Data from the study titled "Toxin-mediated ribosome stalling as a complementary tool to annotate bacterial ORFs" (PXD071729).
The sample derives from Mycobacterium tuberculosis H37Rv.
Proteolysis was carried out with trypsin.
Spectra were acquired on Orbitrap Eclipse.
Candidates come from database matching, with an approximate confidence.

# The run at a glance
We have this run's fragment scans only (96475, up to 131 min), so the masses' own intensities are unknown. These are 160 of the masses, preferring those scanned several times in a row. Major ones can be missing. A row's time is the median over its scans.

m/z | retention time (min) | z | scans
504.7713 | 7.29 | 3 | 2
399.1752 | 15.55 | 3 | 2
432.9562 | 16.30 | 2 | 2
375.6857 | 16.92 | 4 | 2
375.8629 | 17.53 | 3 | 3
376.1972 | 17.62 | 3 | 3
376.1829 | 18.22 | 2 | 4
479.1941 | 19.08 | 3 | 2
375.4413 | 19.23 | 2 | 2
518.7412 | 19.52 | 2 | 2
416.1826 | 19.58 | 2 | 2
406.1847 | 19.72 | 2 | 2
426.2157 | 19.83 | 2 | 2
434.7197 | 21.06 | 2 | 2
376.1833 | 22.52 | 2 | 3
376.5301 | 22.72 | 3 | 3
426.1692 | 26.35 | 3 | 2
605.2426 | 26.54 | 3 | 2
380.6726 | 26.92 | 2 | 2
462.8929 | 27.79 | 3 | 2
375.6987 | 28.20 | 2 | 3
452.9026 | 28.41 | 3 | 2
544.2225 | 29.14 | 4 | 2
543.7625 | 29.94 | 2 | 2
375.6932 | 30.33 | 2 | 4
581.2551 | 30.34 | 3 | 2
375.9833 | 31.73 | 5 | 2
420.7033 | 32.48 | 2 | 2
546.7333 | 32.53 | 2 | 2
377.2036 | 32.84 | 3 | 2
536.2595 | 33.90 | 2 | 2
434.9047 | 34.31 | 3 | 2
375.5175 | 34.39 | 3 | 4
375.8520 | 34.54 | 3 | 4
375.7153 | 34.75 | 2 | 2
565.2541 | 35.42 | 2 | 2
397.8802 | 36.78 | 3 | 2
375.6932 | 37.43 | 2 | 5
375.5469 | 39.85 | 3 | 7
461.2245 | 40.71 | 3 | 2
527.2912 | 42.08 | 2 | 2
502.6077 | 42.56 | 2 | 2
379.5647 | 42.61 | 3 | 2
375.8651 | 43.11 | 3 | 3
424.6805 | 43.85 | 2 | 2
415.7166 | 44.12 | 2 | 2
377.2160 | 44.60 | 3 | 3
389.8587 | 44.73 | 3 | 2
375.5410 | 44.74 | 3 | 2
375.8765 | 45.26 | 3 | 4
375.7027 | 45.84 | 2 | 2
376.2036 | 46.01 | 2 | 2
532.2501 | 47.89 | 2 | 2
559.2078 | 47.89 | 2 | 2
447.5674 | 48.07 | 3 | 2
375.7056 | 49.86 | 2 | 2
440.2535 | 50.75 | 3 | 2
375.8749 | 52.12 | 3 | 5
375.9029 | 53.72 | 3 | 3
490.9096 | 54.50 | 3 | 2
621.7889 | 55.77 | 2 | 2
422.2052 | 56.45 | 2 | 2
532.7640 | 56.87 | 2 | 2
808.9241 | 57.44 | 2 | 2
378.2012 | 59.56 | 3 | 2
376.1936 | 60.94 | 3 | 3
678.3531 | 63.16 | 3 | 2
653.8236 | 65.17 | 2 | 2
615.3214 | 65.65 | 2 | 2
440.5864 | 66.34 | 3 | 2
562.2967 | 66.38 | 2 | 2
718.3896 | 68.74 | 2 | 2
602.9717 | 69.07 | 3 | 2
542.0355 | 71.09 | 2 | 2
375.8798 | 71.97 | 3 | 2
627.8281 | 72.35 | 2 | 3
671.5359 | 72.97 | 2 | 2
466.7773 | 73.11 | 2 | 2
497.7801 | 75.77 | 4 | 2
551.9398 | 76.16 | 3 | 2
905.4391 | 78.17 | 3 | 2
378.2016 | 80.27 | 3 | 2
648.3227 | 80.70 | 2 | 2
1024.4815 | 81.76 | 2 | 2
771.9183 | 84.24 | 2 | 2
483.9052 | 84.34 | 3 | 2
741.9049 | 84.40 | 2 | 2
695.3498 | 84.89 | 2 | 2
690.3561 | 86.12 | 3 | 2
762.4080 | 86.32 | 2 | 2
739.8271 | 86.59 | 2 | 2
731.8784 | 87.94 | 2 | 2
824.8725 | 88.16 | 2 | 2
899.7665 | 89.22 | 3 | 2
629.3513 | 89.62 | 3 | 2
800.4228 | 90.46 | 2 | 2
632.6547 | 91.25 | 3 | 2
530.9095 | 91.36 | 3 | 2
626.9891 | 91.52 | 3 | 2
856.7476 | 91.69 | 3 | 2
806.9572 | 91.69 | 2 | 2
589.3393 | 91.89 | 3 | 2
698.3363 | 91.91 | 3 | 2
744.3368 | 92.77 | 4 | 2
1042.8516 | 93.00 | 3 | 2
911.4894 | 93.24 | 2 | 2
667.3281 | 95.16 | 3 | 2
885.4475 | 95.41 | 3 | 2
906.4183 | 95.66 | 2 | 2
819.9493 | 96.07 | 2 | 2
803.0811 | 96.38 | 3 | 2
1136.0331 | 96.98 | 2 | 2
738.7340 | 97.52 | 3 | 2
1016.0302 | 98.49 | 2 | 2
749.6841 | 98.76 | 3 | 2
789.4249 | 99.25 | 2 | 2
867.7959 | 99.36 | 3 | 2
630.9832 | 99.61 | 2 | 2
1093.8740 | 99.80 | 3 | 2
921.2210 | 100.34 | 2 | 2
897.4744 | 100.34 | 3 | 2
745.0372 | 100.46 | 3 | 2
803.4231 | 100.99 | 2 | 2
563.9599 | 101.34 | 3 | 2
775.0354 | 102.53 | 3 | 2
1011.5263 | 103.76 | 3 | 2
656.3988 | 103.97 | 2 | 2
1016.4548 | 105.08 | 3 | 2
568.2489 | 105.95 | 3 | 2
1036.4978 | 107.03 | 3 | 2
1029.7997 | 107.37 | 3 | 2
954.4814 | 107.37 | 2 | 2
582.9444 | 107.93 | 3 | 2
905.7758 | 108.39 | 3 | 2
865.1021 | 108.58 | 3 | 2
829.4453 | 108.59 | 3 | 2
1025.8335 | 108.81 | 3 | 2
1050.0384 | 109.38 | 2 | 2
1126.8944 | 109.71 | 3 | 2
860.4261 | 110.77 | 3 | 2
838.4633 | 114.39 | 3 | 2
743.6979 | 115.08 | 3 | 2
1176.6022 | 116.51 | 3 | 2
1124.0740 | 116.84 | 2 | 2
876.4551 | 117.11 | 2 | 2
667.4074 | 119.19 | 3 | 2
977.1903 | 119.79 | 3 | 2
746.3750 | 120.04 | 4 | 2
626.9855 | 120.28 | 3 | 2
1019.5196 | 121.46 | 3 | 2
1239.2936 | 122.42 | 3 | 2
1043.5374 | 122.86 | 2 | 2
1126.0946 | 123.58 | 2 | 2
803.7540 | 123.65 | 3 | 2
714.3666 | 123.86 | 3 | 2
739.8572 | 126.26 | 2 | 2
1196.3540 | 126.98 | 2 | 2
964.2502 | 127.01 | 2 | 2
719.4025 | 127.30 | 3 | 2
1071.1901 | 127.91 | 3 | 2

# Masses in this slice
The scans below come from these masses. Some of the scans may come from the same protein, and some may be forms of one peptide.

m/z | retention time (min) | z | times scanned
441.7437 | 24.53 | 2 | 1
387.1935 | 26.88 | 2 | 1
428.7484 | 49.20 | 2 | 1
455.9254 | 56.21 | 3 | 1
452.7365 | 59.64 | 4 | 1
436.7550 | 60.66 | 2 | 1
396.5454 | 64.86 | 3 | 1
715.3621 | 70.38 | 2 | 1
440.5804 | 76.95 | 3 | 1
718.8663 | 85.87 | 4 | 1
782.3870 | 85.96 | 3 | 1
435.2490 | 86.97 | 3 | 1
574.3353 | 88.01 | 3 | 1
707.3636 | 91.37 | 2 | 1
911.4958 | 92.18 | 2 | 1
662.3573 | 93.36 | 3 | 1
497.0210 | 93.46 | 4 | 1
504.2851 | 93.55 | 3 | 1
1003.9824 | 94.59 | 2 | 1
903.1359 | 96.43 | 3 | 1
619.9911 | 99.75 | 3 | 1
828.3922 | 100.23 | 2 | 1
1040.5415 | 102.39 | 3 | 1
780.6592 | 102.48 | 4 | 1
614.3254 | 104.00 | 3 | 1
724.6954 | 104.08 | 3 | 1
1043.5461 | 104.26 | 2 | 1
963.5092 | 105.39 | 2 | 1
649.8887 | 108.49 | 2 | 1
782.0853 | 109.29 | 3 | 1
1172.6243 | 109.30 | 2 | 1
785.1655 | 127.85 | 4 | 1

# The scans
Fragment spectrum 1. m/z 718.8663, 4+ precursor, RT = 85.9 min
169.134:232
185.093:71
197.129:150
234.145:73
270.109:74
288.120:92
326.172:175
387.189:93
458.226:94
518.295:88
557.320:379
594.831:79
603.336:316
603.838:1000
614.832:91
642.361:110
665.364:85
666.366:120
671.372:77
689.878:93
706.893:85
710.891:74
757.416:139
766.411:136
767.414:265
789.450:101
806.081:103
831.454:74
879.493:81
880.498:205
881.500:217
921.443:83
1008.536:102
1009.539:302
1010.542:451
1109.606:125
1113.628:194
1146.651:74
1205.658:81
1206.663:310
Proposed sequence: ATDVAPTDAGGQQFTAIDPAGVGHHIGIR (0.90)
Peaks accounted for:
169.134:232 unknown
185.093:71 unknown
197.129:150 unknown
234.145:73 unknown
270.109:74 b3-H2O
288.120:92 b3
326.172:175 int(IDP)
387.189:93 b4
458.226:94 b5
518.295:88 unknown
557.320:379 y11++
594.831:79 unknown
603.336:316 unknown
603.838:1000 unknown
614.832:91 y12++
642.361:110 unknown
665.364:85 unknown
666.366:120 unknown
671.372:77 y13++
689.878:93 unknown
706.893:85 y14++
710.891:74 unknown
757.416:139 y15++
766.411:136 unknown
767.414:265 unknown
789.450:101 y7
806.081:103 unknown
831.454:74 unknown
879.493:81 unknown
880.498:205 unknown
881.500:217 unknown
921.443:83 unknown
1008.536:102 unknown
1009.539:302 unknown
1010.542:451 unknown
1109.606:125 unknown
1113.628:194 y11
1146.651:74 unknown
1205.658:81 unknown
1206.663:310 unknown
Further peaks fit a co-eluting peptide: ETPVELTFGQVSK, charge 2, m/z 717.88; its peaks: y2 234.15, y5 518.30, y6 665.36, y7 766.41, y8 879.49, y9 1008.54

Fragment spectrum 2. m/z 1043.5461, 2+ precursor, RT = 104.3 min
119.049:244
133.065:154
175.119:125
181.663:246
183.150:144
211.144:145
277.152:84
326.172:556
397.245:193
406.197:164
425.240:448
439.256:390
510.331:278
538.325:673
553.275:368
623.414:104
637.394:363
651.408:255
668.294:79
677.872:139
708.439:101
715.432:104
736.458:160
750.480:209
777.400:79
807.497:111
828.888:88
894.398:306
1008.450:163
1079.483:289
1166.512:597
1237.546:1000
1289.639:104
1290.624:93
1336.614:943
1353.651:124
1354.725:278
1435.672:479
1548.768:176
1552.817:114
Proposed sequence: LPLDVLVVASANPEDYTNR (0.98)
Peaks accounted for:
119.049:244 unknown
133.065:154 unknown
175.119:125 y1
181.663:246 unknown
183.150:144 a2
211.144:145 b2
277.152:84 unknown
326.172:556 int(PLD)
397.245:193 unknown
406.197:164 unknown
425.240:448 int(PLDV)
439.256:390 b4
510.331:278 a5
538.325:673 b5
553.275:368 y4
623.414:104 a6
637.394:363 int(PLDVLV)
651.408:255 b6
668.294:79 y5
677.872:139 unknown
708.439:101 unknown
715.432:104 unknown
736.458:160 unknown
750.480:209 b7
777.400:79 unknown
807.497:111 unknown
828.888:88 unknown
894.398:306 y7
1008.450:163 unknown
1079.483:289 y9
1166.512:597 y10
1237.546:1000 y11
1289.639:104 unknown
1290.624:93 unknown
1336.614:943 y12
1353.651:124 unknown
1354.725:278 unknown
1435.672:479 y13
1548.768:176 y14
1552.817:114 unknown

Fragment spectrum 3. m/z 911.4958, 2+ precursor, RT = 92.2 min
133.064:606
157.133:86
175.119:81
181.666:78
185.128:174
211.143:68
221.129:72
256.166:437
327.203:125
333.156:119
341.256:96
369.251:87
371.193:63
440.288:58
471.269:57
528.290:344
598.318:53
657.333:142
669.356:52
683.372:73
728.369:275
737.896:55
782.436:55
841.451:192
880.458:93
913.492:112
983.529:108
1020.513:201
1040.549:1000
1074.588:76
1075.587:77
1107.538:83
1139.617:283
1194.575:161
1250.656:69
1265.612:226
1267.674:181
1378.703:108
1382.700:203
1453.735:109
Proposed sequence: LAALADQVGAALAEGPAQR (0.99)
Peaks accounted for:
133.064:606 unknown
157.133:86 a2
175.119:81 y1
181.666:78 unknown
185.128:174 b2
211.143:68 unknown
221.129:72 unknown
256.166:437 b3
327.203:125 int(AALA)
333.156:119 unknown
341.256:96 a4
369.251:87 b4
371.193:63 int(ALAD)
440.288:58 b5
471.269:57 y4
528.290:344 y5
598.318:53 unknown
657.333:142 y6
669.356:52 unknown
683.372:73 b7
728.369:275 y7
737.896:55 unknown
782.436:55 b8
841.451:192 y8
880.458:93 unknown
913.492:112 unknown
983.529:108 y10
1020.513:201 unknown
1040.549:1000 y11
1074.588:76 unknown
1075.587:77 unknown
1107.538:83 unknown
1139.617:283 y12
1194.575:161 unknown
1250.656:69 y13-NH3
1265.612:226 unknown
1267.674:181 y13
1378.703:108 unknown
1382.700:203 y14
1453.735:109 y15
Further peaks fit a co-eluting peptide: FGQIIASSPGAFGESLSR, charge 2, m/z 912.47; its peaks: b3 333.16, y10 1020.51, y11 1107.54, y12 1194.58, y13 1265.61, y14 1378.70

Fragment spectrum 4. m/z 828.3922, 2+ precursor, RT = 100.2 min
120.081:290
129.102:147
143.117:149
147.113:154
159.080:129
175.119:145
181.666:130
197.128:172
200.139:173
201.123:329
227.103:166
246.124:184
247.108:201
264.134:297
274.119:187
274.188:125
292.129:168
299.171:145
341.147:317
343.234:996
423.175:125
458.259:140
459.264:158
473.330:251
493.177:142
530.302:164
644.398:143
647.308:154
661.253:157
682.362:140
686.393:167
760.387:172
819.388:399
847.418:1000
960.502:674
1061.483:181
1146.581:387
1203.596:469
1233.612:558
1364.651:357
Proposed sequence: QYMSWISLEDEVR (0.99)
Peaks accounted for:
120.081:290 unknown
129.102:147 unknown
143.117:149 unknown
147.113:154 unknown
159.080:129 unknown
175.119:145 y1
181.666:130 unknown
197.128:172 unknown
200.139:173 unknown
201.123:329 int(IS)
227.103:166 unknown
246.124:184 unknown
247.108:201 unknown
264.134:297 a2
274.119:187 b2-H2O
274.188:125 y2
292.129:168 b2
299.171:145 unknown
341.147:317 unknown
343.234:996 unknown
423.175:125 b3
458.259:140 unknown
459.264:158 unknown
473.330:251 unknown
493.177:142 b4-NH3
530.302:164 unknown
644.398:143 unknown
647.308:154 y5
661.253:157 unknown
682.362:140 unknown
686.393:167 unknown
760.387:172 y6
819.388:399 parent-H2O++
847.418:1000 y7
960.502:674 y8
1061.483:181 unknown
1146.581:387 y9
1203.596:469 unknown
1233.612:558 y10
1364.651:357 y11

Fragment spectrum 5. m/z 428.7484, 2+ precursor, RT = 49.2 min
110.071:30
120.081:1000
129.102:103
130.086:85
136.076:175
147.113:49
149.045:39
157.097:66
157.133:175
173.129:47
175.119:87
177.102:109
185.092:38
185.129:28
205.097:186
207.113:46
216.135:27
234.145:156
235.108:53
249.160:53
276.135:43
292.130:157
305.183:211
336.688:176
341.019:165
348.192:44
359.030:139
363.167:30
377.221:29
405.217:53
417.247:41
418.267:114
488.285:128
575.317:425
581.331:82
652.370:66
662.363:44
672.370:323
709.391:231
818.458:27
Proposed sequence: AIPSALER (0.99)
Peaks accounted for:
110.071:30 unknown
120.081:1000 unknown
129.102:103 unknown
130.086:85 unknown
136.076:175 unknown
147.113:49 unknown
149.045:39 unknown
157.097:66 unknown
157.133:175 a2
173.129:47 unknown
175.119:87 y1
177.102:109 unknown
185.092:38 unknown
185.129:28 b2
205.097:186 unknown
207.113:46 unknown
216.135:27 unknown
234.145:156 unknown
235.108:53 unknown
249.160:53 unknown
276.135:43 unknown
292.130:157 unknown
305.183:211 unknown
336.688:176 y6++
341.019:165 unknown
348.192:44 unknown
359.030:139 unknown
363.167:30 unknown
377.221:29 unknown
405.217:53 unknown
417.247:41 y3
418.267:114 unknown
488.285:128 y4
575.317:425 y5
581.331:82 unknown
652.370:66 unknown
662.363:44 unknown
672.370:323 y6
709.391:231 unknown
818.458:27 unknown
Further peaks fit a co-eluting peptide: FGAYIASK, charge 2, m/z 428.73; its peaks: y1 147.11, b2 205.10, y2 234.15, b3 276.14, y3 305.18, y4 418.27, y5 581.33, y6 652.37, y7 709.39

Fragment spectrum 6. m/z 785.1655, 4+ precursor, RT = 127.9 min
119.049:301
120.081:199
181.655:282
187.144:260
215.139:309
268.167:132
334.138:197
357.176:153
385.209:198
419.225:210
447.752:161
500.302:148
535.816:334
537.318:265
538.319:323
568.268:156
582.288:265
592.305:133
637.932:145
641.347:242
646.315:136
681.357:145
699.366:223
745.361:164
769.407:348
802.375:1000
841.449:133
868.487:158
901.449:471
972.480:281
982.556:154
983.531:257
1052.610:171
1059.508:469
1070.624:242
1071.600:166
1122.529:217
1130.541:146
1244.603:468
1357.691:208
Proposed sequence: ITPTEVLSAAVADAGVATLINASAVGYYGNTK (0.90)
Peaks accounted for:
119.049:301 unknown
120.081:199 unknown
181.655:282 unknown
187.144:260 a2
215.139:309 b2
268.167:132 unknown
334.138:197 unknown
357.176:153 int(AVAD)
385.209:198 unknown
419.225:210 y4
447.752:161 unknown
500.302:148 unknown
535.816:334 unknown
537.318:265 unknown
538.319:323 unknown
568.268:156 unknown
582.288:265 y5
592.305:133 unknown
637.932:145 unknown
641.347:242 b6
646.315:136 unknown
681.357:145 unknown
699.366:223 unknown
745.361:164 y6
769.407:348 unknown
802.375:1000 y7
841.449:133 unknown
868.487:158 unknown
901.449:471 y8
972.480:281 y9
982.556:154 unknown
983.531:257 b10
1052.610:171 unknown
1059.508:469 y10
1070.624:242 unknown
1071.600:166 unknown
1122.529:217 unknown
1130.541:146 y11
1244.603:468 y12
1357.691:208 y13

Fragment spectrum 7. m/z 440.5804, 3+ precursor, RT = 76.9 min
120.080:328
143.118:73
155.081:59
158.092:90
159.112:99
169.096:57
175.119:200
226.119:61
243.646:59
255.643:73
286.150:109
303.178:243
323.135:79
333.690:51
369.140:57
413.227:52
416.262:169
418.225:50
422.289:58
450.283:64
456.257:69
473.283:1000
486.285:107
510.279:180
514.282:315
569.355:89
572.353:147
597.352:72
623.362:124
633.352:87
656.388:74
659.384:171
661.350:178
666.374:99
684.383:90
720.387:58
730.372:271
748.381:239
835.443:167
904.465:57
Proposed sequence: M[Oxidation]RPLFSVGLGAR (0.99)
Peaks accounted for:
120.080:328 imm(F)
143.118:73 unknown
155.081:59 unknown
158.092:90 y1-NH3
159.112:99 unknown
169.096:57 unknown
175.119:200 y1
226.119:61 unknown
243.646:59 unknown
255.643:73 unknown
286.150:109 y3-NH3
303.178:243 y3
323.135:79 unknown
333.690:51 unknown
369.140:57 unknown
413.227:52 unknown
416.262:169 y4
418.225:50 unknown
422.289:58 unknown
450.283:64 b4-CH4SO
456.257:69 y5-NH3
473.283:1000 y5
486.285:107 a4
510.279:180 unknown
514.282:315 b4
569.355:89 unknown
572.353:147 y6
597.352:72 b5-CH4SO
623.362:124 unknown
633.352:87 a5
656.388:74 unknown
659.384:171 y7
661.350:178 b5
666.374:99 unknown
684.383:90 b6-CH4SO
720.387:58 a6
730.372:271 b6-H2O
748.381:239 b6
835.443:167 unknown
904.465:57 b8
Further peaks fit a co-eluting peptide: LGPAFPDLPTHR, charge 3, m/z 440.91; its peaks: y3 413.23, y4 510.28, y5 623.36, y7 835.44

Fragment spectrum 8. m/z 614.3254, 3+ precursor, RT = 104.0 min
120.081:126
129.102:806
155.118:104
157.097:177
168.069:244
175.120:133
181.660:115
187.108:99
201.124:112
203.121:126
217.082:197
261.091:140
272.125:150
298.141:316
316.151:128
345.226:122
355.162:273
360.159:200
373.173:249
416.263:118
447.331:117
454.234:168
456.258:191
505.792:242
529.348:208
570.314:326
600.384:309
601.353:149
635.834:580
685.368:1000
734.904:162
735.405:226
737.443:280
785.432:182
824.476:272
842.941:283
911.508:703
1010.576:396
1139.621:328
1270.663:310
Proposed sequence: GVDTVVMEVSSHALALGR (0.99)
Peaks accounted for:
120.081:126 unknown
129.102:806 a2
155.118:104 unknown
157.097:177 b2
168.069:244 unknown
175.120:133 y1
181.660:115 unknown
187.108:99 int(VS)
201.124:112 int(TV)
203.121:126 unknown
217.082:197 int(DT)
261.091:140 int(ME)
272.125:150 b3
298.141:316 int(VDT-H2O)
316.151:128 int(VDT)
345.226:122 y3
355.162:273 b4-H2O
360.159:200 int(VME)
373.173:249 b4
416.263:118 y4
447.331:117 unknown
454.234:168 b5-H2O
456.258:191 y9++
505.792:242 y10++
529.348:208 y5
570.314:326 y11++
600.384:309 y6
601.353:149 unknown
635.834:580 y12++
685.368:1000 y13++
734.904:162 y14++
735.405:226 y14++ iso1
737.443:280 y7
785.432:182 y15++
824.476:272 y8
842.941:283 y16++
911.508:703 y9
1010.576:396 y10
1139.621:328 y11
1270.663:310 y12

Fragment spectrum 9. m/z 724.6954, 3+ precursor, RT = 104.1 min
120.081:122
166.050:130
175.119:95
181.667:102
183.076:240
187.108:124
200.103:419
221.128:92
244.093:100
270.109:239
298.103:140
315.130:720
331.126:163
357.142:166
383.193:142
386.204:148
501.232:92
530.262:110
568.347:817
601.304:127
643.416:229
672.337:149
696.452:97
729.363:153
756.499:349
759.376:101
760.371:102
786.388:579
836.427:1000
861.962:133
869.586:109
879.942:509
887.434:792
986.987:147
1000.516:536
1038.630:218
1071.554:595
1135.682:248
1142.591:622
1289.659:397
Proposed sequence: AQDVSPGDLFAALTGSTTHGAR (0.99)
Peaks accounted for:
120.081:122 imm(F)
166.050:130 unknown
175.119:95 y1
181.667:102 unknown
183.076:240 b2-NH3
187.108:124 int(VS)
200.103:419 b2
221.128:92 unknown
244.093:100 int(QD)
270.109:239 int(PGD)
298.103:140 b3-NH3
315.130:720 b3
331.126:163 unknown
357.142:166 int(SPGD)
383.193:142 int(PGDL)
386.204:148 unknown
501.232:92 b5
530.262:110 int(PGDLF)
568.347:817 unknown
601.304:127 unknown
643.416:229 unknown
672.337:149 unknown
696.452:97 unknown
729.363:153 y7
756.499:349 unknown
759.376:101 unknown
760.371:102 unknown
786.388:579 y8
836.427:1000 y17++
861.962:133 unknown
869.586:109 unknown
879.942:509 y18++
887.434:792 y9
986.987:147 y20++
1000.516:536 y10
1038.630:218 unknown
1071.554:595 y11
1135.682:248 unknown
1142.591:622 y12
1289.659:397 y13

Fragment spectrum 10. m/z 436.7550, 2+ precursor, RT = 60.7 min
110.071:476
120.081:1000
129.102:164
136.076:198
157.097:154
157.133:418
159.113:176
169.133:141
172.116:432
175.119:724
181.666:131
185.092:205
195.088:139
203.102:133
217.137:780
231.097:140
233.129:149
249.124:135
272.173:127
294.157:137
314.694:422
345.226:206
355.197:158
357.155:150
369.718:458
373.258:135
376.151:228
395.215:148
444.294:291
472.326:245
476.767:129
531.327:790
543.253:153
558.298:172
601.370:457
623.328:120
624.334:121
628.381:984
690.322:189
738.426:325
Proposed sequence: MLPSVAVR (0.99)
Peaks accounted for:
110.071:476 unknown
120.081:1000 unknown
129.102:164 unknown
136.076:198 unknown
157.097:154 unknown
157.133:418 unknown
159.113:176 unknown
169.133:141 unknown
172.116:432 unknown
175.119:724 y1
181.666:131 unknown
185.092:205 unknown
195.088:139 unknown
203.102:133 unknown
217.137:780 a2
231.097:140 unknown
233.129:149 unknown
249.124:135 unknown
272.173:127 unknown
294.157:137 unknown
314.694:422 y6++
345.226:206 y3
355.197:158 int(PSVA)
357.155:150 unknown
369.718:458 unknown
373.258:135 unknown
376.151:228 unknown
395.215:148 unknown
444.294:291 y4
472.326:245 unknown
476.767:129 unknown
531.327:790 y5
543.253:153 unknown
558.298:172 unknown
601.370:457 unknown
623.328:120 unknown
624.334:121 unknown
628.381:984 y6
690.322:189 unknown
738.426:325 unknown

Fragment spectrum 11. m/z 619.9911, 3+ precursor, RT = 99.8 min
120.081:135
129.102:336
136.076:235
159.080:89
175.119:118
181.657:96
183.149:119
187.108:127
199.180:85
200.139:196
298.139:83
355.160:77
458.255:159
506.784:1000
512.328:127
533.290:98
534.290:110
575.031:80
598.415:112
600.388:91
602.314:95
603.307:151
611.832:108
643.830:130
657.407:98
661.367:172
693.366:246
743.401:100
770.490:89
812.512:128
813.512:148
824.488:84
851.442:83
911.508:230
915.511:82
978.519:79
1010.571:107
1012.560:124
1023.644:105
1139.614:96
Proposed sequence: GVDTVVM[Oxidation]EVSSHALALGR selected as M+1 (0.90)
Peaks accounted for:
120.081:135 unknown
129.102:336 a2
136.076:235 unknown
159.080:89 unknown
175.119:118 y1
181.657:96 unknown
183.149:119 unknown
187.108:127 unknown
199.180:85 unknown
200.139:196 unknown
298.139:83 unknown
355.160:77 b4-H2O
458.255:159 unknown
506.784:1000 unknown
512.328:127 y5-NH3
533.290:98 unknown
534.290:110 unknown
575.031:80 unknown
598.415:112 unknown
600.388:91 y6
602.314:95 unknown
603.307:151 unknown
611.832:108 y12-CH4SO++
643.830:130 y12++
657.407:98 unknown
661.367:172 y13-CH4SO++
693.366:246 y13++
743.401:100 unknown
770.490:89 unknown
812.512:128 unknown
813.512:148 unknown
824.488:84 y8
851.442:83 unknown
911.508:230 y9
915.511:82 unknown
978.519:79 unknown
1010.571:107 y10
1012.560:124 unknown
1023.644:105 unknown
1139.614:96 y11

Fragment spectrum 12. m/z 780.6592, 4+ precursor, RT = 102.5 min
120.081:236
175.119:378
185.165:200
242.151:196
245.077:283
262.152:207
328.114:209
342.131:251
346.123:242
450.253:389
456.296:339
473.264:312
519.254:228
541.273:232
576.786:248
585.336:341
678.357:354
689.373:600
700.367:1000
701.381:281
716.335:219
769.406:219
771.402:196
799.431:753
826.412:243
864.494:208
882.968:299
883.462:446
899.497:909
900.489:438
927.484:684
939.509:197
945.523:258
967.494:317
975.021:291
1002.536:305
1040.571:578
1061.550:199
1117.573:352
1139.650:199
Proposed sequence: VGQANSVLVITAGPHTDQTLDGPGLQDFIR (0.60)
Peaks accounted for:
120.081:236 imm(F)
175.119:378 y1
185.165:200 unknown
242.151:196 unknown
245.077:283 unknown
262.152:207 unknown
328.114:209 unknown
342.131:251 unknown
346.123:242 unknown
450.253:389 unknown
456.296:339 unknown
473.264:312 y8++
519.254:228 unknown
541.273:232 unknown
576.786:248 unknown
585.336:341 unknown
678.357:354 y5
689.373:600 unknown
700.367:1000 unknown
701.381:281 unknown
716.335:219 unknown
769.406:219 b8
771.402:196 unknown
799.431:753 unknown
826.412:243 unknown
864.494:208 unknown
882.968:299 unknown
883.462:446 unknown
899.497:909 unknown
900.489:438 unknown
927.484:684 unknown
939.509:197 unknown
945.523:258 y8
967.494:317 unknown
975.021:291 unknown
1002.536:305 y9
1040.571:578 unknown
1061.550:199 unknown
1117.573:352 y10
1139.650:199 unknown

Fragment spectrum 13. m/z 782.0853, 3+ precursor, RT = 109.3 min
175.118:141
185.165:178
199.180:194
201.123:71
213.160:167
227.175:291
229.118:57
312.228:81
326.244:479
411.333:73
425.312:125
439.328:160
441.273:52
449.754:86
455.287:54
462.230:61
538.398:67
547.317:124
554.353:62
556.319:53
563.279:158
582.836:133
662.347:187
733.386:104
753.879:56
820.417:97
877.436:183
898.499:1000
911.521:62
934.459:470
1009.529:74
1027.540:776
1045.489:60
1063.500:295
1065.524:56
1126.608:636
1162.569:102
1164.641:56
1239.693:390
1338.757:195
Proposed sequence: VLGGIDVGSLVTAVEGGSAVTTGER (0.99)
Peaks accounted for:
175.118:141 y1
185.165:178 a2
199.180:194 unknown
201.123:71 unknown
213.160:167 b2
227.175:291 unknown
229.118:57 unknown
312.228:81 unknown
326.244:479 unknown
411.333:73 unknown
425.312:125 unknown
439.328:160 unknown
441.273:52 unknown
449.754:86 unknown
455.287:54 unknown
462.230:61 y4
538.398:67 unknown
547.317:124 unknown
554.353:62 unknown
556.319:53 unknown
563.279:158 y5
582.836:133 unknown
662.347:187 y6
733.386:104 y7
753.879:56 unknown
820.417:97 y8
877.436:183 y9
898.499:1000 unknown
911.521:62 b10
934.459:470 y10
1009.529:74 y21++
1027.540:776 unknown
1045.489:60 y11-H2O
1063.500:295 y11
1065.524:56 unknown
1126.608:636 unknown
1162.569:102 y12
1164.641:56 unknown
1239.693:390 unknown
1338.757:195 unknown
Further peaks fit a co-eluting peptide: LIVLVEPVEAIVDR, charge 2, m/z 782.97; its peaks: b2 227.18, b3 326.24, b4 439.33, b5 538.40, y8 898.50, y9 1027.54, y10 1126.61, y11 1239.69, y12 1338.76

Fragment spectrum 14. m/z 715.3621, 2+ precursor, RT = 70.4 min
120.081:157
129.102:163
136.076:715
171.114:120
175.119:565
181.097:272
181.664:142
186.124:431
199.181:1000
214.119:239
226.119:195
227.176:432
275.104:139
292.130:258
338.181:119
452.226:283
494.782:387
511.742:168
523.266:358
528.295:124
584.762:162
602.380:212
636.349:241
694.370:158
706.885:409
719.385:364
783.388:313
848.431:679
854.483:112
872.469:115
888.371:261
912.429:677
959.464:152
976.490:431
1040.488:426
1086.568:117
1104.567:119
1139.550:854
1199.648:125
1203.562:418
Proposed sequence: LIYQEM[Oxidation]LANYR (0.99)
Peaks accounted for:
120.081:157 unknown
129.102:163 unknown
136.076:715 imm(Y)
171.114:120 unknown
175.119:565 y1
181.097:272 unknown
181.664:142 unknown
186.124:431 unknown
199.181:1000 a2
214.119:239 unknown
226.119:195 unknown
227.176:432 b2
275.104:139 unknown
292.130:258 int(YQ)
338.181:119 y2
452.226:283 y3
494.782:387 unknown
511.742:168 y8-H2O++
523.266:358 y4
528.295:124 unknown
584.762:162 unknown
602.380:212 unknown
636.349:241 y5
694.370:158 unknown
706.885:409 unknown
719.385:364 y6-CH4SO
783.388:313 y6
848.431:679 y7-CH4SO
854.483:112 unknown
872.469:115 unknown
888.371:261 unknown
912.429:677 y7
959.464:152 unknown
976.490:431 y8-CH4SO
1040.488:426 y8
1086.568:117 unknown
1104.567:119 unknown
1139.550:854 y9-CH4SO
1199.648:125 unknown
1203.562:418 y9

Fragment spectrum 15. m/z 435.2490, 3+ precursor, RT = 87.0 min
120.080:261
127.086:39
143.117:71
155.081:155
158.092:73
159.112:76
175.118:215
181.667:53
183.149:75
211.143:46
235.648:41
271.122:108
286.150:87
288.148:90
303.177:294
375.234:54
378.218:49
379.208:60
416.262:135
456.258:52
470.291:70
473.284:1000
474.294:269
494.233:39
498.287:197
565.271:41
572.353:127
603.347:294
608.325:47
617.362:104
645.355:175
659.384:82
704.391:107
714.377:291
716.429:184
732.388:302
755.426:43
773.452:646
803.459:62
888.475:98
Relative to scan 7, the neutral mass is about 15.99 Da lighter. Shared peaks include that scan's y1, y3, y4, y5, y6 and y7. Shifted by that mass: scan 7's b4 to 498.29, b5 to 645.36, b6 to 732.39, b8 to 888.48.
Proposed sequence: MRPLFSVGLGAR (0.99)
Peaks accounted for:
120.080:261 imm(F)
127.086:39 unknown
143.117:71 unknown
155.081:155 unknown
158.092:73 y1-NH3
159.112:76 unknown
175.118:215 y1
181.667:53 unknown
183.149:75 int(PL-CO)
211.143:46 int(PL)
235.648:41 unknown
271.122:108 b2-NH3
286.150:87 y3-NH3
288.148:90 b2
303.177:294 y3
375.234:54 unknown
378.218:49 unknown
379.208:60 unknown
416.262:135 y4
456.258:52 y5-NH3
470.291:70 a4
473.284:1000 y5
474.294:269 unknown
494.233:39 unknown
498.287:197 b4
565.271:41 unknown
572.353:127 y6
603.347:294 unknown
608.325:47 unknown
617.362:104 a5
645.355:175 b5
659.384:82 y7
704.391:107 a6
714.377:291 b6-H2O
716.429:184 unknown
732.388:302 b6
755.426:43 unknown
773.452:646 unknown
803.459:62 unknown
888.475:98 b8

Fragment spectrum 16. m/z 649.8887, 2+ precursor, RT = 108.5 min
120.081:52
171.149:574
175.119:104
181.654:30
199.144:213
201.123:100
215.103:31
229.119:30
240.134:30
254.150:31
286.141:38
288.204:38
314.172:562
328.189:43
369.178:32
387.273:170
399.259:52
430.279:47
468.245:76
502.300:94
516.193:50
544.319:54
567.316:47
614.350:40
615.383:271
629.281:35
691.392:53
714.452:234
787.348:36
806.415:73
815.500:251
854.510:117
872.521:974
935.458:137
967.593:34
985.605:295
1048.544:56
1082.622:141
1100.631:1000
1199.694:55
Proposed sequence: VVDLGTVIDVLR (0.99)
Peaks accounted for:
120.081:52 unknown
171.149:574 a2
175.119:104 y1
181.654:30 unknown
199.144:213 b2
201.123:100 int(TV)
215.103:31 int(VD)
229.119:30 int(DL)
240.134:30 unknown
254.150:31 unknown
286.141:38 int(DLG)
288.204:38 y2
314.172:562 b3
328.189:43 int(VDL)
369.178:32 unknown
387.273:170 y3
399.259:52 unknown
430.279:47 unknown
468.245:76 unknown
502.300:94 y4
516.193:50 unknown
544.319:54 unknown
567.316:47 b6-H2O
614.350:40 unknown
615.383:271 y5
629.281:35 unknown
691.392:53 unknown
714.452:234 y6
787.348:36 unknown
806.415:73 unknown
815.500:251 y7
854.510:117 y8-H2O
872.521:974 y8
935.458:137 unknown
967.593:34 y9-H2O
985.605:295 y9
1048.544:56 unknown
1082.622:141 y10-H2O
1100.631:1000 y10
1199.694:55 y11
Further peaks fit a co-eluting peptide: ASLPSSDEIIEDFNAIAR, charge 3, m/z 649.99; its peaks: y4 430.28, y5 544.32, y6 691.39, b8 787.35, y7 806.42, y8 935.46, y9 1048.54

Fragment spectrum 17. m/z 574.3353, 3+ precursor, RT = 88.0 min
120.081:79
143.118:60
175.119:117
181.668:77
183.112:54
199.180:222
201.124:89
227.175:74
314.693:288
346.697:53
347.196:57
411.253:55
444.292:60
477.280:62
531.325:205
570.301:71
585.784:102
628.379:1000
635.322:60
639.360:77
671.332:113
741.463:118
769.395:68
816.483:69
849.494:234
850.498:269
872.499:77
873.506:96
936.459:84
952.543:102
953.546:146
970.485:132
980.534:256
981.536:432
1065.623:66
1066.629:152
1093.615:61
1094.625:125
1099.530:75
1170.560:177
Compared with scan 10, the neutral mass is about 848.49 Da heavier. Recurring here: that scan's y1, y4, y5, y6 and y6++.
Proposed sequence: AVNRPTPLMLPSVAVR (0.90)
Peaks accounted for:
120.081:79 unknown
143.118:60 a2
175.119:117 y1
181.668:77 unknown
183.112:54 unknown
199.180:222 unknown
201.124:89 unknown
227.175:74 unknown
314.693:288 y6++
346.697:53 unknown
347.196:57 unknown
411.253:55 unknown
444.292:60 y4
477.280:62 unknown
531.325:205 y5
570.301:71 unknown
585.784:102 unknown
628.379:1000 y6
635.322:60 unknown
639.360:77 b6
671.332:113 unknown
741.463:118 y7
769.395:68 unknown
816.483:69 y15-H2O++
849.494:234 b8
850.498:269 unknown
872.499:77 y8
873.506:96 unknown
936.459:84 unknown
952.543:102 a9
953.546:146 unknown
970.485:132 unknown
980.534:256 b9
981.536:432 unknown
1065.623:66 y10-NH3
1066.629:152 unknown
1093.615:61 b10
1094.625:125 unknown
1099.530:75 unknown
1170.560:177 unknown

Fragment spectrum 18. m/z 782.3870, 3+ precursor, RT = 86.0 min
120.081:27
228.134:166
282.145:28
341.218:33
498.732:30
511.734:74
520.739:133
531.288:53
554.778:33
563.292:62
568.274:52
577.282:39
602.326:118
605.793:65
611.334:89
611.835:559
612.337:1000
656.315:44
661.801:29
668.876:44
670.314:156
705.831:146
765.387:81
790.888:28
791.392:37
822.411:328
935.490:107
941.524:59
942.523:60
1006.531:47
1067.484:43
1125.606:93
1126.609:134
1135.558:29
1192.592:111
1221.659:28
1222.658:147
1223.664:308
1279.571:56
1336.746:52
Proposed sequence: AGFQFHHNTIGEALGYATTRPG (0.90)
Peaks accounted for:
120.081:27 imm(F)
228.134:166 unknown
282.145:28 unknown
341.218:33 unknown
498.732:30 unknown
511.734:74 b9-H2O++
520.739:133 b9++
531.288:53 y5
554.778:33 unknown
563.292:62 unknown
568.274:52 b10-H2O++
577.282:39 b10++
602.326:118 y6
605.793:65 b11++
611.334:89 unknown
611.835:559 unknown
612.337:1000 unknown
656.315:44 unknown
661.801:29 b12-NH3++
668.876:44 unknown
670.314:156 b12++
705.831:146 b13++
765.387:81 y7
790.888:28 b15++
791.392:37 b15++ iso1
822.411:328 y8
935.490:107 y9
941.524:59 unknown
942.523:60 unknown
1006.531:47 y10
1067.484:43 unknown
1125.606:93 unknown
1126.609:134 unknown
1135.558:29 unknown
1192.592:111 y12
1221.659:28 unknown
1222.658:147 unknown
1223.664:308 unknown
1279.571:56 unknown
1336.746:52 unknown

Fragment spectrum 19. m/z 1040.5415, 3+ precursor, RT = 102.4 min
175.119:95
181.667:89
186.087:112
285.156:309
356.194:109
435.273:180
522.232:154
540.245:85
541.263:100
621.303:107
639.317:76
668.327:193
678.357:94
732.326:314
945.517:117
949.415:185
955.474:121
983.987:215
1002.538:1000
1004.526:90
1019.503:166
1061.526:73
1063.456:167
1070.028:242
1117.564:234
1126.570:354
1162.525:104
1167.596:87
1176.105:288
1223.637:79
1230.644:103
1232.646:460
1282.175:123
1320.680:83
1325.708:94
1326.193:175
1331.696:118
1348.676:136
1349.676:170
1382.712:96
Proposed sequence: VGQANSVLVITAGPHTDQTLDGPGLQDFIR (0.99)
Peaks accounted for:
175.119:95 y1
181.667:89 unknown
186.087:112 int(GQ)
285.156:309 b3
356.194:109 b4
435.273:180 y3
522.232:154 unknown
540.245:85 b6-NH3
541.263:100 unknown
621.303:107 unknown
639.317:76 unknown
668.327:193 unknown
678.357:94 y5
732.326:314 unknown
945.517:117 y8
949.415:185 unknown
955.474:121 y17++
983.987:215 y18++
1002.538:1000 y9
1004.526:90 unknown
1019.503:166 y19++
1061.526:73 unknown
1063.456:167 unknown
1070.028:242 y20++
1117.564:234 y10
1126.570:354 y21++
1162.525:104 unknown
1167.596:87 y22-NH3++
1176.105:288 y22++
1223.637:79 y23-H2O++
1230.644:103 y11
1232.646:460 y23++
1282.175:123 y24++
1320.680:83 unknown
1325.708:94 y25++
1326.193:175 unknown
1331.696:118 y12
1348.676:136 unknown
1349.676:170 unknown
1382.712:96 y26++
Further peaks fit a co-eluting peptide: ASGDPLYTLVNPC[Carbamidomethyl]DDALMK, charge 2, m/z 1040.49; its peaks: b6 541.26, y8 949.42, y9 1063.46, y10 1162.53

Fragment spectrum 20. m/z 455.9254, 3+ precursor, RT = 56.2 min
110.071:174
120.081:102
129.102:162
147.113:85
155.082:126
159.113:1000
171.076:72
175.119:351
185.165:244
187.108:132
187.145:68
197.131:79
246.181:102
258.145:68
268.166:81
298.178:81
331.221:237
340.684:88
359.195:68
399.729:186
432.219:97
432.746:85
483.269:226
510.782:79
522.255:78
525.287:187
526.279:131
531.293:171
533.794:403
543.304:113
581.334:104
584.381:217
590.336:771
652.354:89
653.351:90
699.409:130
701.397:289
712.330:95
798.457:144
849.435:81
Proposed sequence: SVLTTLAHPDRR (0.99)
Peaks accounted for:
110.071:174 imm(H)
120.081:102 unknown
129.102:162 unknown
147.113:85 unknown
155.082:126 unknown
159.113:1000 a2
171.076:72 unknown
175.119:351 y1
185.165:244 unknown
187.108:132 b2
187.145:68 unknown
197.131:79 unknown
246.181:102 unknown
258.145:68 unknown
268.166:81 unknown
298.178:81 unknown
331.221:237 y2
340.684:88 y5++
359.195:68 unknown
399.729:186 unknown
432.219:97 unknown
432.746:85 y7++
483.269:226 y8++
510.782:79 unknown
522.255:78 unknown
525.287:187 y4-H2O
526.279:131 y4-NH3
531.293:171 unknown
533.794:403 y9++
543.304:113 y4
581.334:104 y10-H2O++
584.381:217 unknown
590.336:771 y10++
652.354:89 unknown
653.351:90 unknown
699.409:130 unknown
701.397:289 unknown
712.330:95 unknown
798.457:144 unknown
849.435:81 unknown
Further peaks fit a co-eluting peptide: LPGIVAEGR, charge 2, m/z 456.27; its peaks: b3 268.17, y4 432.22, y5 531.29, y7 701.40

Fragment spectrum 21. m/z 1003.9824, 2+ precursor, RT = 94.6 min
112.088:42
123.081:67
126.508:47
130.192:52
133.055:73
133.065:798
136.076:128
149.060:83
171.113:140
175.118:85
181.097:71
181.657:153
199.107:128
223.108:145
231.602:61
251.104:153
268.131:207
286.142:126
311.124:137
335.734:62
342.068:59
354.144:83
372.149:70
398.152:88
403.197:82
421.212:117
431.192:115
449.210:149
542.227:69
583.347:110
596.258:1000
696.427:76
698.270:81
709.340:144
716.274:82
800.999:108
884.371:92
Proposed sequence: ENQTDQPASTILLPTSYE (0.90)
Peaks accounted for:
112.088:42 unknown
123.081:67 unknown
126.508:47 unknown
130.192:52 unknown
133.055:73 unknown
133.065:798 unknown
136.076:128 imm(Y)
149.060:83 unknown
171.113:140 unknown
175.118:85 unknown
181.097:71 unknown
181.657:153 unknown
199.107:128 unknown
223.108:145 unknown
231.602:61 unknown
251.104:153 unknown
268.131:207 unknown
286.142:126 unknown
311.124:137 y2
335.734:62 unknown
342.068:59 unknown
354.144:83 b3-H2O
372.149:70 b3
398.152:88 y3
403.197:82 unknown
421.212:117 unknown
431.192:115 unknown
449.210:149 unknown
542.227:69 unknown
583.347:110 int(PASTIL)
596.258:1000 y5
696.427:76 unknown
698.270:81 b6-H2O
709.340:144 y6
716.274:82 b6
800.999:108 unknown
884.371:92 b8

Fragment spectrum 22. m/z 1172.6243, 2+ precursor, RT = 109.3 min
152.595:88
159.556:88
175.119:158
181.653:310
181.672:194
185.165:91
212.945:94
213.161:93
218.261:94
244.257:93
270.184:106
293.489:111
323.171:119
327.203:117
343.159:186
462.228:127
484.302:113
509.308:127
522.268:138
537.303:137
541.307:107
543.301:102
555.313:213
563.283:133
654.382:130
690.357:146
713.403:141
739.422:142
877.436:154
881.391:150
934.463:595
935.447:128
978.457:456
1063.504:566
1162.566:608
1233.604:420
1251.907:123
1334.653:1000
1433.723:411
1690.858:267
The same neutral mass as scan 13, in a different charge state and at about the same time. The peaks in common include scan 13's b2, y1, y4, y5, y9, y10, y11 and y12.
Proposed sequence: VLGGIDVGSLVTAVEGGSAVTTGER (0.99)
Peaks accounted for:
152.595:88 unknown
159.556:88 unknown
175.119:158 y1
181.653:310 unknown
181.672:194 unknown
185.165:91 a2
212.945:94 unknown
213.161:93 b2
218.261:94 unknown
244.257:93 unknown
270.184:106 b3
293.489:111 unknown
323.171:119 unknown
327.203:117 b4
343.159:186 int(GGID)
462.228:127 y4
484.302:113 unknown
509.308:127 unknown
522.268:138 unknown
537.303:137 b6-H2O
541.307:107 unknown
543.301:102 unknown
555.313:213 b6
563.283:133 y5
654.382:130 b7
690.357:146 unknown
713.403:141 unknown
739.422:142 unknown
877.436:154 y9
881.391:150 unknown
934.463:595 y10
935.447:128 unknown
978.457:456 unknown
1063.504:566 y11
1162.566:608 y12
1233.604:420 y13
1251.907:123 unknown
1334.653:1000 y14
1433.723:411 y15
1690.858:267 y18

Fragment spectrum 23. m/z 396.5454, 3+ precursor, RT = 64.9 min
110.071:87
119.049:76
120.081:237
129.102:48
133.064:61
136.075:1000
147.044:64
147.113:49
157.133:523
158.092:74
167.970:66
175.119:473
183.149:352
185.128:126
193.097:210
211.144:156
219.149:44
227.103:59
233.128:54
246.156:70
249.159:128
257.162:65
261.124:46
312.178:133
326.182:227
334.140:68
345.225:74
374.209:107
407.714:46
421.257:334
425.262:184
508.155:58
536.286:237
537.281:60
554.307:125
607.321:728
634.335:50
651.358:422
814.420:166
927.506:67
Proposed sequence: YPLYPELHR (0.99)
Peaks accounted for:
110.071:87 imm(H)
119.049:76 unknown
120.081:237 unknown
129.102:48 unknown
133.064:61 unknown
136.075:1000 imm(Y)
147.044:64 unknown
147.113:49 unknown
157.133:523 unknown
158.092:74 y1-NH3
167.970:66 unknown
175.119:473 y1
183.149:352 int(PL-CO)
185.128:126 unknown
193.097:210 unknown
211.144:156 int(PL)
219.149:44 unknown
227.103:59 int(PE)
233.128:54 a2
246.156:70 unknown
249.159:128 unknown
257.162:65 unknown
261.124:46 b2
312.178:133 y2
326.182:227 y5++
334.140:68 unknown
345.225:74 unknown
374.209:107 b3
407.714:46 y6++
421.257:334 unknown
425.262:184 y3
508.155:58 unknown
536.286:237 y4-H2O
537.281:60 unknown
554.307:125 y4
607.321:728 unknown
634.335:50 unknown
651.358:422 y5
814.420:166 y6
927.506:67 y7

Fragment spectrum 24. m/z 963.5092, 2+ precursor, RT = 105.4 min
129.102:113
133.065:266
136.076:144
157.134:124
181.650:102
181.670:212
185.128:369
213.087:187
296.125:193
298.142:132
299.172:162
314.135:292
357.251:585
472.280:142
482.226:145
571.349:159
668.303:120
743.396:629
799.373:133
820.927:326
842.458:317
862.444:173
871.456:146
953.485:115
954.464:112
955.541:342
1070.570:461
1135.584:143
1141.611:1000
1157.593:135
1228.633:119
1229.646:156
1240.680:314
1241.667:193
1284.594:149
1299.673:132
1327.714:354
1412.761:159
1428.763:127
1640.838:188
Proposed sequence: LATPDTSVADLVGDVDPIK (0.99)
Peaks accounted for:
129.102:113 y1-H2O
133.065:266 unknown
136.076:144 unknown
157.134:124 a2
181.650:102 unknown
181.670:212 unknown
185.128:369 b2
213.087:187 int(PD)
296.125:193 int(TPD-H2O)
298.142:132 unknown
299.172:162 unknown
314.135:292 int(TPD)
357.251:585 y3
472.280:142 y4
482.226:145 unknown
571.349:159 y5
668.303:120 unknown
743.396:629 y7
799.373:133 unknown
820.927:326 y16++
842.458:317 y8
862.444:173 y17-H2O++
871.456:146 y17++
953.485:115 unknown
954.464:112 unknown
955.541:342 y9
1070.570:461 y10
1135.584:143 unknown
1141.611:1000 y11
1157.593:135 unknown
1228.633:119 unknown
1229.646:156 unknown
1240.680:314 y12
1241.667:193 unknown
1284.594:149 unknown
1299.673:132 unknown
1327.714:354 y13
1412.761:159 unknown
1428.763:127 y14
1640.838:188 y16
Further peaks fit a co-eluting peptide: DVGAAVLAAYVYSLDNKR, charge 2, m/z 963.01; its peaks: y9 1157.59, y10 1228.63, y11 1299.67, y12 1412.76

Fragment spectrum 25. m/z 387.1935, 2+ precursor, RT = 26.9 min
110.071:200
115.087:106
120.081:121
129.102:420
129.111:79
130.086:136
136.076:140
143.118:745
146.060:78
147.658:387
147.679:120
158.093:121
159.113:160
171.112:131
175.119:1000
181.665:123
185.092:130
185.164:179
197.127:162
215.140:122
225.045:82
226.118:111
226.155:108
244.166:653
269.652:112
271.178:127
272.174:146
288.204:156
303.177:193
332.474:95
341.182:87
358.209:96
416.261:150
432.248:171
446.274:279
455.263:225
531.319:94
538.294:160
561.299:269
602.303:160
Proposed sequence: DPDSALR (0.50); or DPDSAIR (0.15)
These differ only by I and L, which have the same mass.
Fragments explained for the leading candidate:
110.071:200 unknown
115.087:106 unknown
120.081:121 unknown
129.102:420 unknown
129.111:79 unknown
130.086:136 unknown
136.076:140 unknown
143.118:745 unknown
146.060:78 unknown
147.658:387 unknown
147.679:120 unknown
158.093:121 y1-NH3
159.113:160 unknown
171.112:131 unknown
175.119:1000 y1
181.665:123 unknown
185.092:130 a2
185.164:179 unknown
197.127:162 unknown
215.140:122 unknown
225.045:82 unknown
226.118:111 unknown
226.155:108 unknown
244.166:653 unknown
269.652:112 unknown
271.178:127 y2-NH3
272.174:146 unknown
288.204:156 y2
303.177:193 unknown
332.474:95 unknown
341.182:87 unknown
358.209:96 unknown
416.261:150 unknown
432.248:171 unknown
446.274:279 y4
455.263:225 unknown
531.319:94 unknown
538.294:160 unknown
561.299:269 y5
602.303:160 unknown

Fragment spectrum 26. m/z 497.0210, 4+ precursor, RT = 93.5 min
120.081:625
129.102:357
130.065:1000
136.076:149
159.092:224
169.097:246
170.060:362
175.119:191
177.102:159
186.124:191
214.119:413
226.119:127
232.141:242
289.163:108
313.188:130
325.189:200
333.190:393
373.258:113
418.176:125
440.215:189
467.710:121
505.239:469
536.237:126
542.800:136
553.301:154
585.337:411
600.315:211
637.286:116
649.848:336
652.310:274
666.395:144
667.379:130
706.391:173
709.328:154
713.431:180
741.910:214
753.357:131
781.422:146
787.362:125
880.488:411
Proposed sequence: GQGFLALVDYAHKPEALR (0.90)
Peaks accounted for:
120.081:625 imm(F)
129.102:357 unknown
130.065:1000 unknown
136.076:149 imm(Y)
159.092:224 unknown
169.097:246 unknown
170.060:362 unknown
175.119:191 y1
177.102:159 unknown
186.124:191 unknown
214.119:413 unknown
226.119:127 unknown
232.141:242 unknown
289.163:108 unknown
313.188:130 unknown
325.189:200 unknown
333.190:393 unknown
373.258:113 unknown
418.176:125 unknown
440.215:189 unknown
467.710:121 unknown
505.239:469 unknown
536.237:126 unknown
542.800:136 y9++
553.301:154 unknown
585.337:411 y5
600.315:211 y10++
637.286:116 unknown
649.848:336 y11++
652.310:274 unknown
666.395:144 unknown
667.379:130 unknown
706.391:173 y12++
709.328:154 unknown
713.431:180 y6
741.910:214 y13++
753.357:131 unknown
781.422:146 unknown
787.362:125 unknown
880.488:411 unknown

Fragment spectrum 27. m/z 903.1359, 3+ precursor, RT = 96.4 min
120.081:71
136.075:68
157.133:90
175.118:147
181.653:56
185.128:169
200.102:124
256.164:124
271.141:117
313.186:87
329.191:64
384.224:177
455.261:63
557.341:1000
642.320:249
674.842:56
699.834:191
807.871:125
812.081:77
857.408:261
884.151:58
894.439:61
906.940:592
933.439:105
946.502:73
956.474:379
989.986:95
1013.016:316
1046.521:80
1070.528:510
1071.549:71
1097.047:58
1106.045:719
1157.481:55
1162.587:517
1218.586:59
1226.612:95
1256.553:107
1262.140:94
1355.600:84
Proposed sequence: IAAQLADLVVVTDDNPRDEDPTAIR (0.99)
Peaks accounted for:
120.081:71 unknown
136.075:68 unknown
157.133:90 a2
175.118:147 y1
181.653:56 unknown
185.128:169 b2
200.102:124 int(AQ)
256.164:124 b3
271.141:117 int(AAQ)
313.186:87 int(AQL)
329.191:64 unknown
384.224:177 b4
455.261:63 unknown
557.341:1000 y5
642.320:249 y11++
674.842:56 unknown
699.834:191 y12++
807.871:125 y14++
812.081:77 unknown
857.408:261 y15++
884.151:58 unknown
894.439:61 unknown
906.940:592 y16++
933.439:105 unknown
946.502:73 unknown
956.474:379 y17++
989.986:95 unknown
1013.016:316 y18++
1046.521:80 unknown
1070.528:510 y19++
1071.549:71 unknown
1097.047:58 y20-H2O++
1106.045:719 y20++
1157.481:55 unknown
1162.587:517 y21++
1218.586:59 unknown
1226.612:95 y22++
1256.553:107 unknown
1262.140:94 y23++
1355.600:84 unknown

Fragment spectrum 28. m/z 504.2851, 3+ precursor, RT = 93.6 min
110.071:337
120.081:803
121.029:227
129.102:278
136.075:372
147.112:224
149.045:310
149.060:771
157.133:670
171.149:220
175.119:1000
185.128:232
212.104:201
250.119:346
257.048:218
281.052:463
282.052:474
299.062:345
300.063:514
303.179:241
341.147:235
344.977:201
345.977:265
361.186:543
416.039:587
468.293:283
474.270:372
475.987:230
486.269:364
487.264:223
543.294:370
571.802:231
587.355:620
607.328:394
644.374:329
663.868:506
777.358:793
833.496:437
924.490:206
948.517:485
Proposed sequence: ALIAGHDFVLLGER (0.99)
Peaks accounted for:
110.071:337 imm(H)
120.081:803 imm(F)
121.029:227 unknown
129.102:278 unknown
136.075:372 unknown
147.112:224 unknown
149.045:310 unknown
149.060:771 unknown
157.133:670 a2
171.149:220 unknown
175.119:1000 y1
185.128:232 b2
212.104:201 unknown
250.119:346 unknown
257.048:218 unknown
281.052:463 unknown
282.052:474 unknown
299.062:345 unknown
300.063:514 unknown
303.179:241 unknown
341.147:235 unknown
344.977:201 unknown
345.977:265 unknown
361.186:543 y3
416.039:587 unknown
468.293:283 unknown
474.270:372 y4
475.987:230 unknown
486.269:364 unknown
487.264:223 unknown
543.294:370 y9++
571.802:231 y10++
587.355:620 y5
607.328:394 y11++
644.374:329 unknown
663.868:506 y12++
777.358:793 unknown
833.496:437 y7
924.490:206 b9
948.517:485 y8

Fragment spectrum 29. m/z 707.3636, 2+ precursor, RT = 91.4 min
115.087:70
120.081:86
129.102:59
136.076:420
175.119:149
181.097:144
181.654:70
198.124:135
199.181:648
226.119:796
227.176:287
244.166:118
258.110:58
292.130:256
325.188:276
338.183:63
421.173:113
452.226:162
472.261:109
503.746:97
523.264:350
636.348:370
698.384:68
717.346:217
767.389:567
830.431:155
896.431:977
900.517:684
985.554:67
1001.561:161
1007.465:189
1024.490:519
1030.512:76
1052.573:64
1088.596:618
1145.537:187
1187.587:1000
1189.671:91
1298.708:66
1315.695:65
Against scan 14, this peptide measures about 16.00 Da lighter. The peaks in common include scan 14's b2, y1, y2, y3, y4 and y5. Shifted by that mass: scan 14's y6 to 767.39, y7 to 896.43, y8 to 1024.49.
Proposed sequence: LIYQEMLANYR (0.99)
Peaks accounted for:
115.087:70 unknown
120.081:86 unknown
129.102:59 unknown
136.076:420 imm(Y)
175.119:149 y1
181.097:144 unknown
181.654:70 unknown
198.124:135 unknown
199.181:648 a2
226.119:796 unknown
227.176:287 b2
244.166:118 unknown
258.110:58 int(QE)
292.130:256 int(YQ)
325.188:276 unknown
338.183:63 y2
421.173:113 int(YQE)
452.226:162 y3
472.261:109 unknown
503.746:97 y8-H2O++
523.264:350 y4
636.348:370 y5
698.384:68 unknown
717.346:217 unknown
767.389:567 y6
830.431:155 unknown
896.431:977 y7
900.517:684 unknown
985.554:67 unknown
1001.561:161 unknown
1007.465:189 y8-NH3
1024.490:519 y8
1030.512:76 unknown
1052.573:64 unknown
1088.596:618 unknown
1145.537:187 unknown
1187.587:1000 unknown
1189.671:91 unknown
1298.708:66 unknown
1315.695:65 unknown

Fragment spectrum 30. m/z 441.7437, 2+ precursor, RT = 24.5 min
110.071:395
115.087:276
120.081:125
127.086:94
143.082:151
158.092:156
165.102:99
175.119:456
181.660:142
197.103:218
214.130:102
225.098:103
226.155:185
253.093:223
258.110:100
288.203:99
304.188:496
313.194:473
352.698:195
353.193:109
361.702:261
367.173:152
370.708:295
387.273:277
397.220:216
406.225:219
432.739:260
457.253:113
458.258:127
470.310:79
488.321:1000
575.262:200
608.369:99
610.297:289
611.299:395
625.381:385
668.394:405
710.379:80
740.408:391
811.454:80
Proposed sequence: AADHTVLR (0.99)
Peaks accounted for:
110.071:395 imm(H)
115.087:276 a2
120.081:125 unknown
127.086:94 unknown
143.082:151 b2
158.092:156 y1-NH3
165.102:99 unknown
175.119:456 y1
181.660:142 unknown
197.103:218 unknown
214.130:102 unknown
225.098:103 int(DH-CO)
226.155:185 unknown
253.093:223 int(DH)
258.110:100 b3
288.203:99 y2
304.188:496 y5-H2O++
313.194:473 y5++
352.698:195 unknown
353.193:109 unknown
361.702:261 y6-H2O++
367.173:152 unknown
370.708:295 y6++
387.273:277 y3
397.220:216 y7-H2O++
406.225:219 y7++
432.739:260 parent-H2O++
457.253:113 unknown
458.258:127 unknown
470.310:79 y4-H2O
488.321:1000 y4
575.262:200 unknown
608.369:99 unknown
610.297:289 unknown
611.299:395 unknown
625.381:385 y5
668.394:405 unknown
710.379:80 unknown
740.408:391 y6
811.454:80 unknown

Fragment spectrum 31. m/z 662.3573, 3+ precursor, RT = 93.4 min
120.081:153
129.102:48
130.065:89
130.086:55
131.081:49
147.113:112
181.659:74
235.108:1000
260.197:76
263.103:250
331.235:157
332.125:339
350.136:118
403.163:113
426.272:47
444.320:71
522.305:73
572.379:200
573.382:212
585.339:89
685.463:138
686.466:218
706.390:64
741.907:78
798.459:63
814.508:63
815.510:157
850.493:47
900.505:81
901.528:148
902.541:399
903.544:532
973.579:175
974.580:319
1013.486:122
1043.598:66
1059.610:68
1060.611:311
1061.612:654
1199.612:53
Same neutral mass as scan 26, in a different charge state and at about the same time. The peaks in common include scan 26's y5, y12++ and y13++.
Proposed sequence: GQGFLALVDYAHKPEALR (0.90)
Peaks accounted for:
120.081:153 imm(F)
129.102:48 unknown
130.065:89 unknown
130.086:55 unknown
131.081:49 unknown
147.113:112 unknown
181.659:74 unknown
235.108:1000 unknown
260.197:76 unknown
263.103:250 unknown
331.235:157 unknown
332.125:339 unknown
350.136:118 unknown
403.163:113 unknown
426.272:47 unknown
444.320:71 unknown
522.305:73 unknown
572.379:200 unknown
573.382:212 unknown
585.339:89 y5
685.463:138 unknown
686.466:218 unknown
706.390:64 y12++
741.907:78 y13++
798.459:63 y14++
814.508:63 unknown
815.510:157 unknown
850.493:47 y7
900.505:81 y16++
901.528:148 unknown
902.541:399 unknown
903.544:532 unknown
973.579:175 unknown
974.580:319 unknown
1013.486:122 unknown
1043.598:66 unknown
1059.610:68 unknown
1060.611:311 unknown
1061.612:654 unknown
1199.612:53 y10
Further peaks fit a co-eluting peptide: DFSASELGAIAIK, charge 2, m/z 661.35; its peaks: y1 147.11, y2 260.20, b2 263.10, y3 331.24, b3 350.14, y4 444.32, y6 572.38, y7 685.46, y8 814.51, y11 1059.61

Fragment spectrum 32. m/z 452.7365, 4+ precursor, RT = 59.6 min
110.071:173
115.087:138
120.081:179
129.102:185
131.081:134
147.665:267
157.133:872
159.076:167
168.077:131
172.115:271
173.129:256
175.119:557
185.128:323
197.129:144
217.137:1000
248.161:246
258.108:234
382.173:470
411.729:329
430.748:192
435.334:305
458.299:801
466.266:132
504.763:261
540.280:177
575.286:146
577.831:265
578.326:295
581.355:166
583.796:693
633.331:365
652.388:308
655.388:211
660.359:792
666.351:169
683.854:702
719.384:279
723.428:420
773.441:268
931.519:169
Proposed sequence: AADAITVSAADRPAHWR (0.99)
Peaks accounted for:
110.071:173 imm(H)
115.087:138 a2
120.081:179 unknown
129.102:185 unknown
131.081:134 unknown
147.665:267 unknown
157.133:872 unknown
159.076:167 unknown
168.077:131 unknown
172.115:271 unknown
173.129:256 unknown
175.119:557 y1
185.128:323 unknown
197.129:144 unknown
217.137:1000 unknown
248.161:246 unknown
258.108:234 b3
382.173:470 unknown
411.729:329 y6++
430.748:192 unknown
435.334:305 unknown
458.299:801 unknown
466.266:132 unknown
504.763:261 y8++
540.280:177 y9++
575.286:146 y10-NH3++
577.831:265 unknown
578.326:295 unknown
581.355:166 unknown
583.796:693 y10++
633.331:365 y11++
652.388:308 unknown
655.388:211 unknown
660.359:792 unknown
666.351:169 y5
683.854:702 y12++
719.384:279 unknown
723.428:420 unknown
773.441:268 unknown
931.519:169 unknown
Further peaks fit a co-eluting peptide: ALQIAHAAGLVHR, charge 3, m/z 452.93; its peaks: b2 185.13, y5 581.36, y6 652.39, y7 723.43, y9 931.52

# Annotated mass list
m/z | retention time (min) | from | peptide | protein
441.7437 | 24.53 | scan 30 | AADHTVLR | Rv2216
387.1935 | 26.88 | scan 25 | DPDSALR (uncertain) | murE, if the peptide is right
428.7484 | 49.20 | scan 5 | AIPSALER | Rv2216
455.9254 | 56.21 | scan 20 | SVLTTLAHPDRR | murE
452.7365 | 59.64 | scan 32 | AADAITVSAADRPAHWR | murE
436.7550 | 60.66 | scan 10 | MLPSVAVR | Rv2216
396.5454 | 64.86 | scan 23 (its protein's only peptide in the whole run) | YPLYPELHR | glyA2 (rests on one peptide)
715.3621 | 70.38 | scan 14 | LIYQEM[Oxidation]LANYR | Rv1836c
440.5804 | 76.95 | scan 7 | M[Oxidation]RPLFSVGLGAR | Rv2216
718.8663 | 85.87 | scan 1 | ATDVAPTDAGGQQFTAIDPAGVGHHIGIR | murE
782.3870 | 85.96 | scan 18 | AGFQFHHNTIGEALGYATTRPG | Rv2216
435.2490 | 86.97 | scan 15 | MRPLFSVGLGAR | Rv2216
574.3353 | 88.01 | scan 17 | AVNRPTPLMLPSVAVR | Rv2216
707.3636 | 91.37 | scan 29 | LIYQEMLANYR | Rv1836c
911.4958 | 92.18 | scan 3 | LAALADQVGAALAEGPAQR | murE
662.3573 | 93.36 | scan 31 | GQGFLALVDYAHKPEALR | murE
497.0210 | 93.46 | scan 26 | GQGFLALVDYAHKPEALR | murE
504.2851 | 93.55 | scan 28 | ALIAGHDFVLLGER | Possible magnesium chelatase (P71552)
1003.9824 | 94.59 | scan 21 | ENQTDQPASTILLPTSYE | Rv0986
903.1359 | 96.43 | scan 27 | IAAQLADLVVVTDDNPRDEDPTAIR | murE
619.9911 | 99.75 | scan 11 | GVDTVVM[Oxidation]EVSSHALALGR selected as M+1 | murE
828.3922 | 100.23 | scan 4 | QYMSWISLEDEVR | Rv2216
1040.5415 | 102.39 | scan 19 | VGQANSVLVITAGPHTDQTLDGPGLQDFIR | Rv1836c
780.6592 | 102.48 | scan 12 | VGQANSVLVITAGPHTDQTLDGPGLQDFIR (uncertain) | Rv1836c, if the peptide is right
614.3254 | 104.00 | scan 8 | GVDTVVMEVSSHALALGR | murE
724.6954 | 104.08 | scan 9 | AQDVSPGDLFAALTGSTTHGAR | murE
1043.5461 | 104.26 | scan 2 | LPLDVLVVASANPEDYTNR | Possible magnesium chelatase (P71552)
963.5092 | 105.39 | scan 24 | LATPDTSVADLVGDVDPIK | Possible magnesium chelatase (P71552)
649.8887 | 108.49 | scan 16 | VVDLGTVIDVLR | Possible magnesium chelatase (P71552)
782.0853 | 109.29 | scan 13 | VLGGIDVGSLVTAVEGGSAVTTGER | Possible magnesium chelatase (P71552)
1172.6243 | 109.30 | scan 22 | VLGGIDVGSLVTAVEGGSAVTTGER | Possible magnesium chelatase (P71552)
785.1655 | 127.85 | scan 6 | ITPTEVLSAAVADAGVATLINASAVGYYGNTK | Rv2216

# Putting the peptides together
- Scans 1, 3, 8, 9, 11, 20, 26, 27, 31 and 32: 8 peptides of UDP-N-acetylmuramoyl-L-alanyl-D-glutamate--2,6-diaminopimelate ligase (murE, P9WJL3). These scans cover residues 36-54, 69-90, 213-230, 293-338, 384-413 and 435-459 of its 535 residues. Scan 25 may belong here too.
- Scans 2, 13, 16, 22, 24 and 28: 5 peptides of Possible magnesium chelatase (Rv0958, P71552). These scans cover residues 59-72, 137-155, 215-233, 332-343 and 375-399 of its 459 residues.
- Scans 4, 5, 6, 7, 10, 15, 17, 18 and 30: 8 peptides of Epimerase family protein Rv2216 (Rv2216, P9WGP7). These scans cover residues 25-32, 90-121, 176-187, 193-205, 240-255 and 272-301 of its 301 residues.
- Scans 14, 19 and 29: 2 peptides of Uncharacterized protein Rv1836c (Rv1836c, P9WLQ9). These scans cover residues 581-621 of its 677 residues. Scan 12 may belong here too.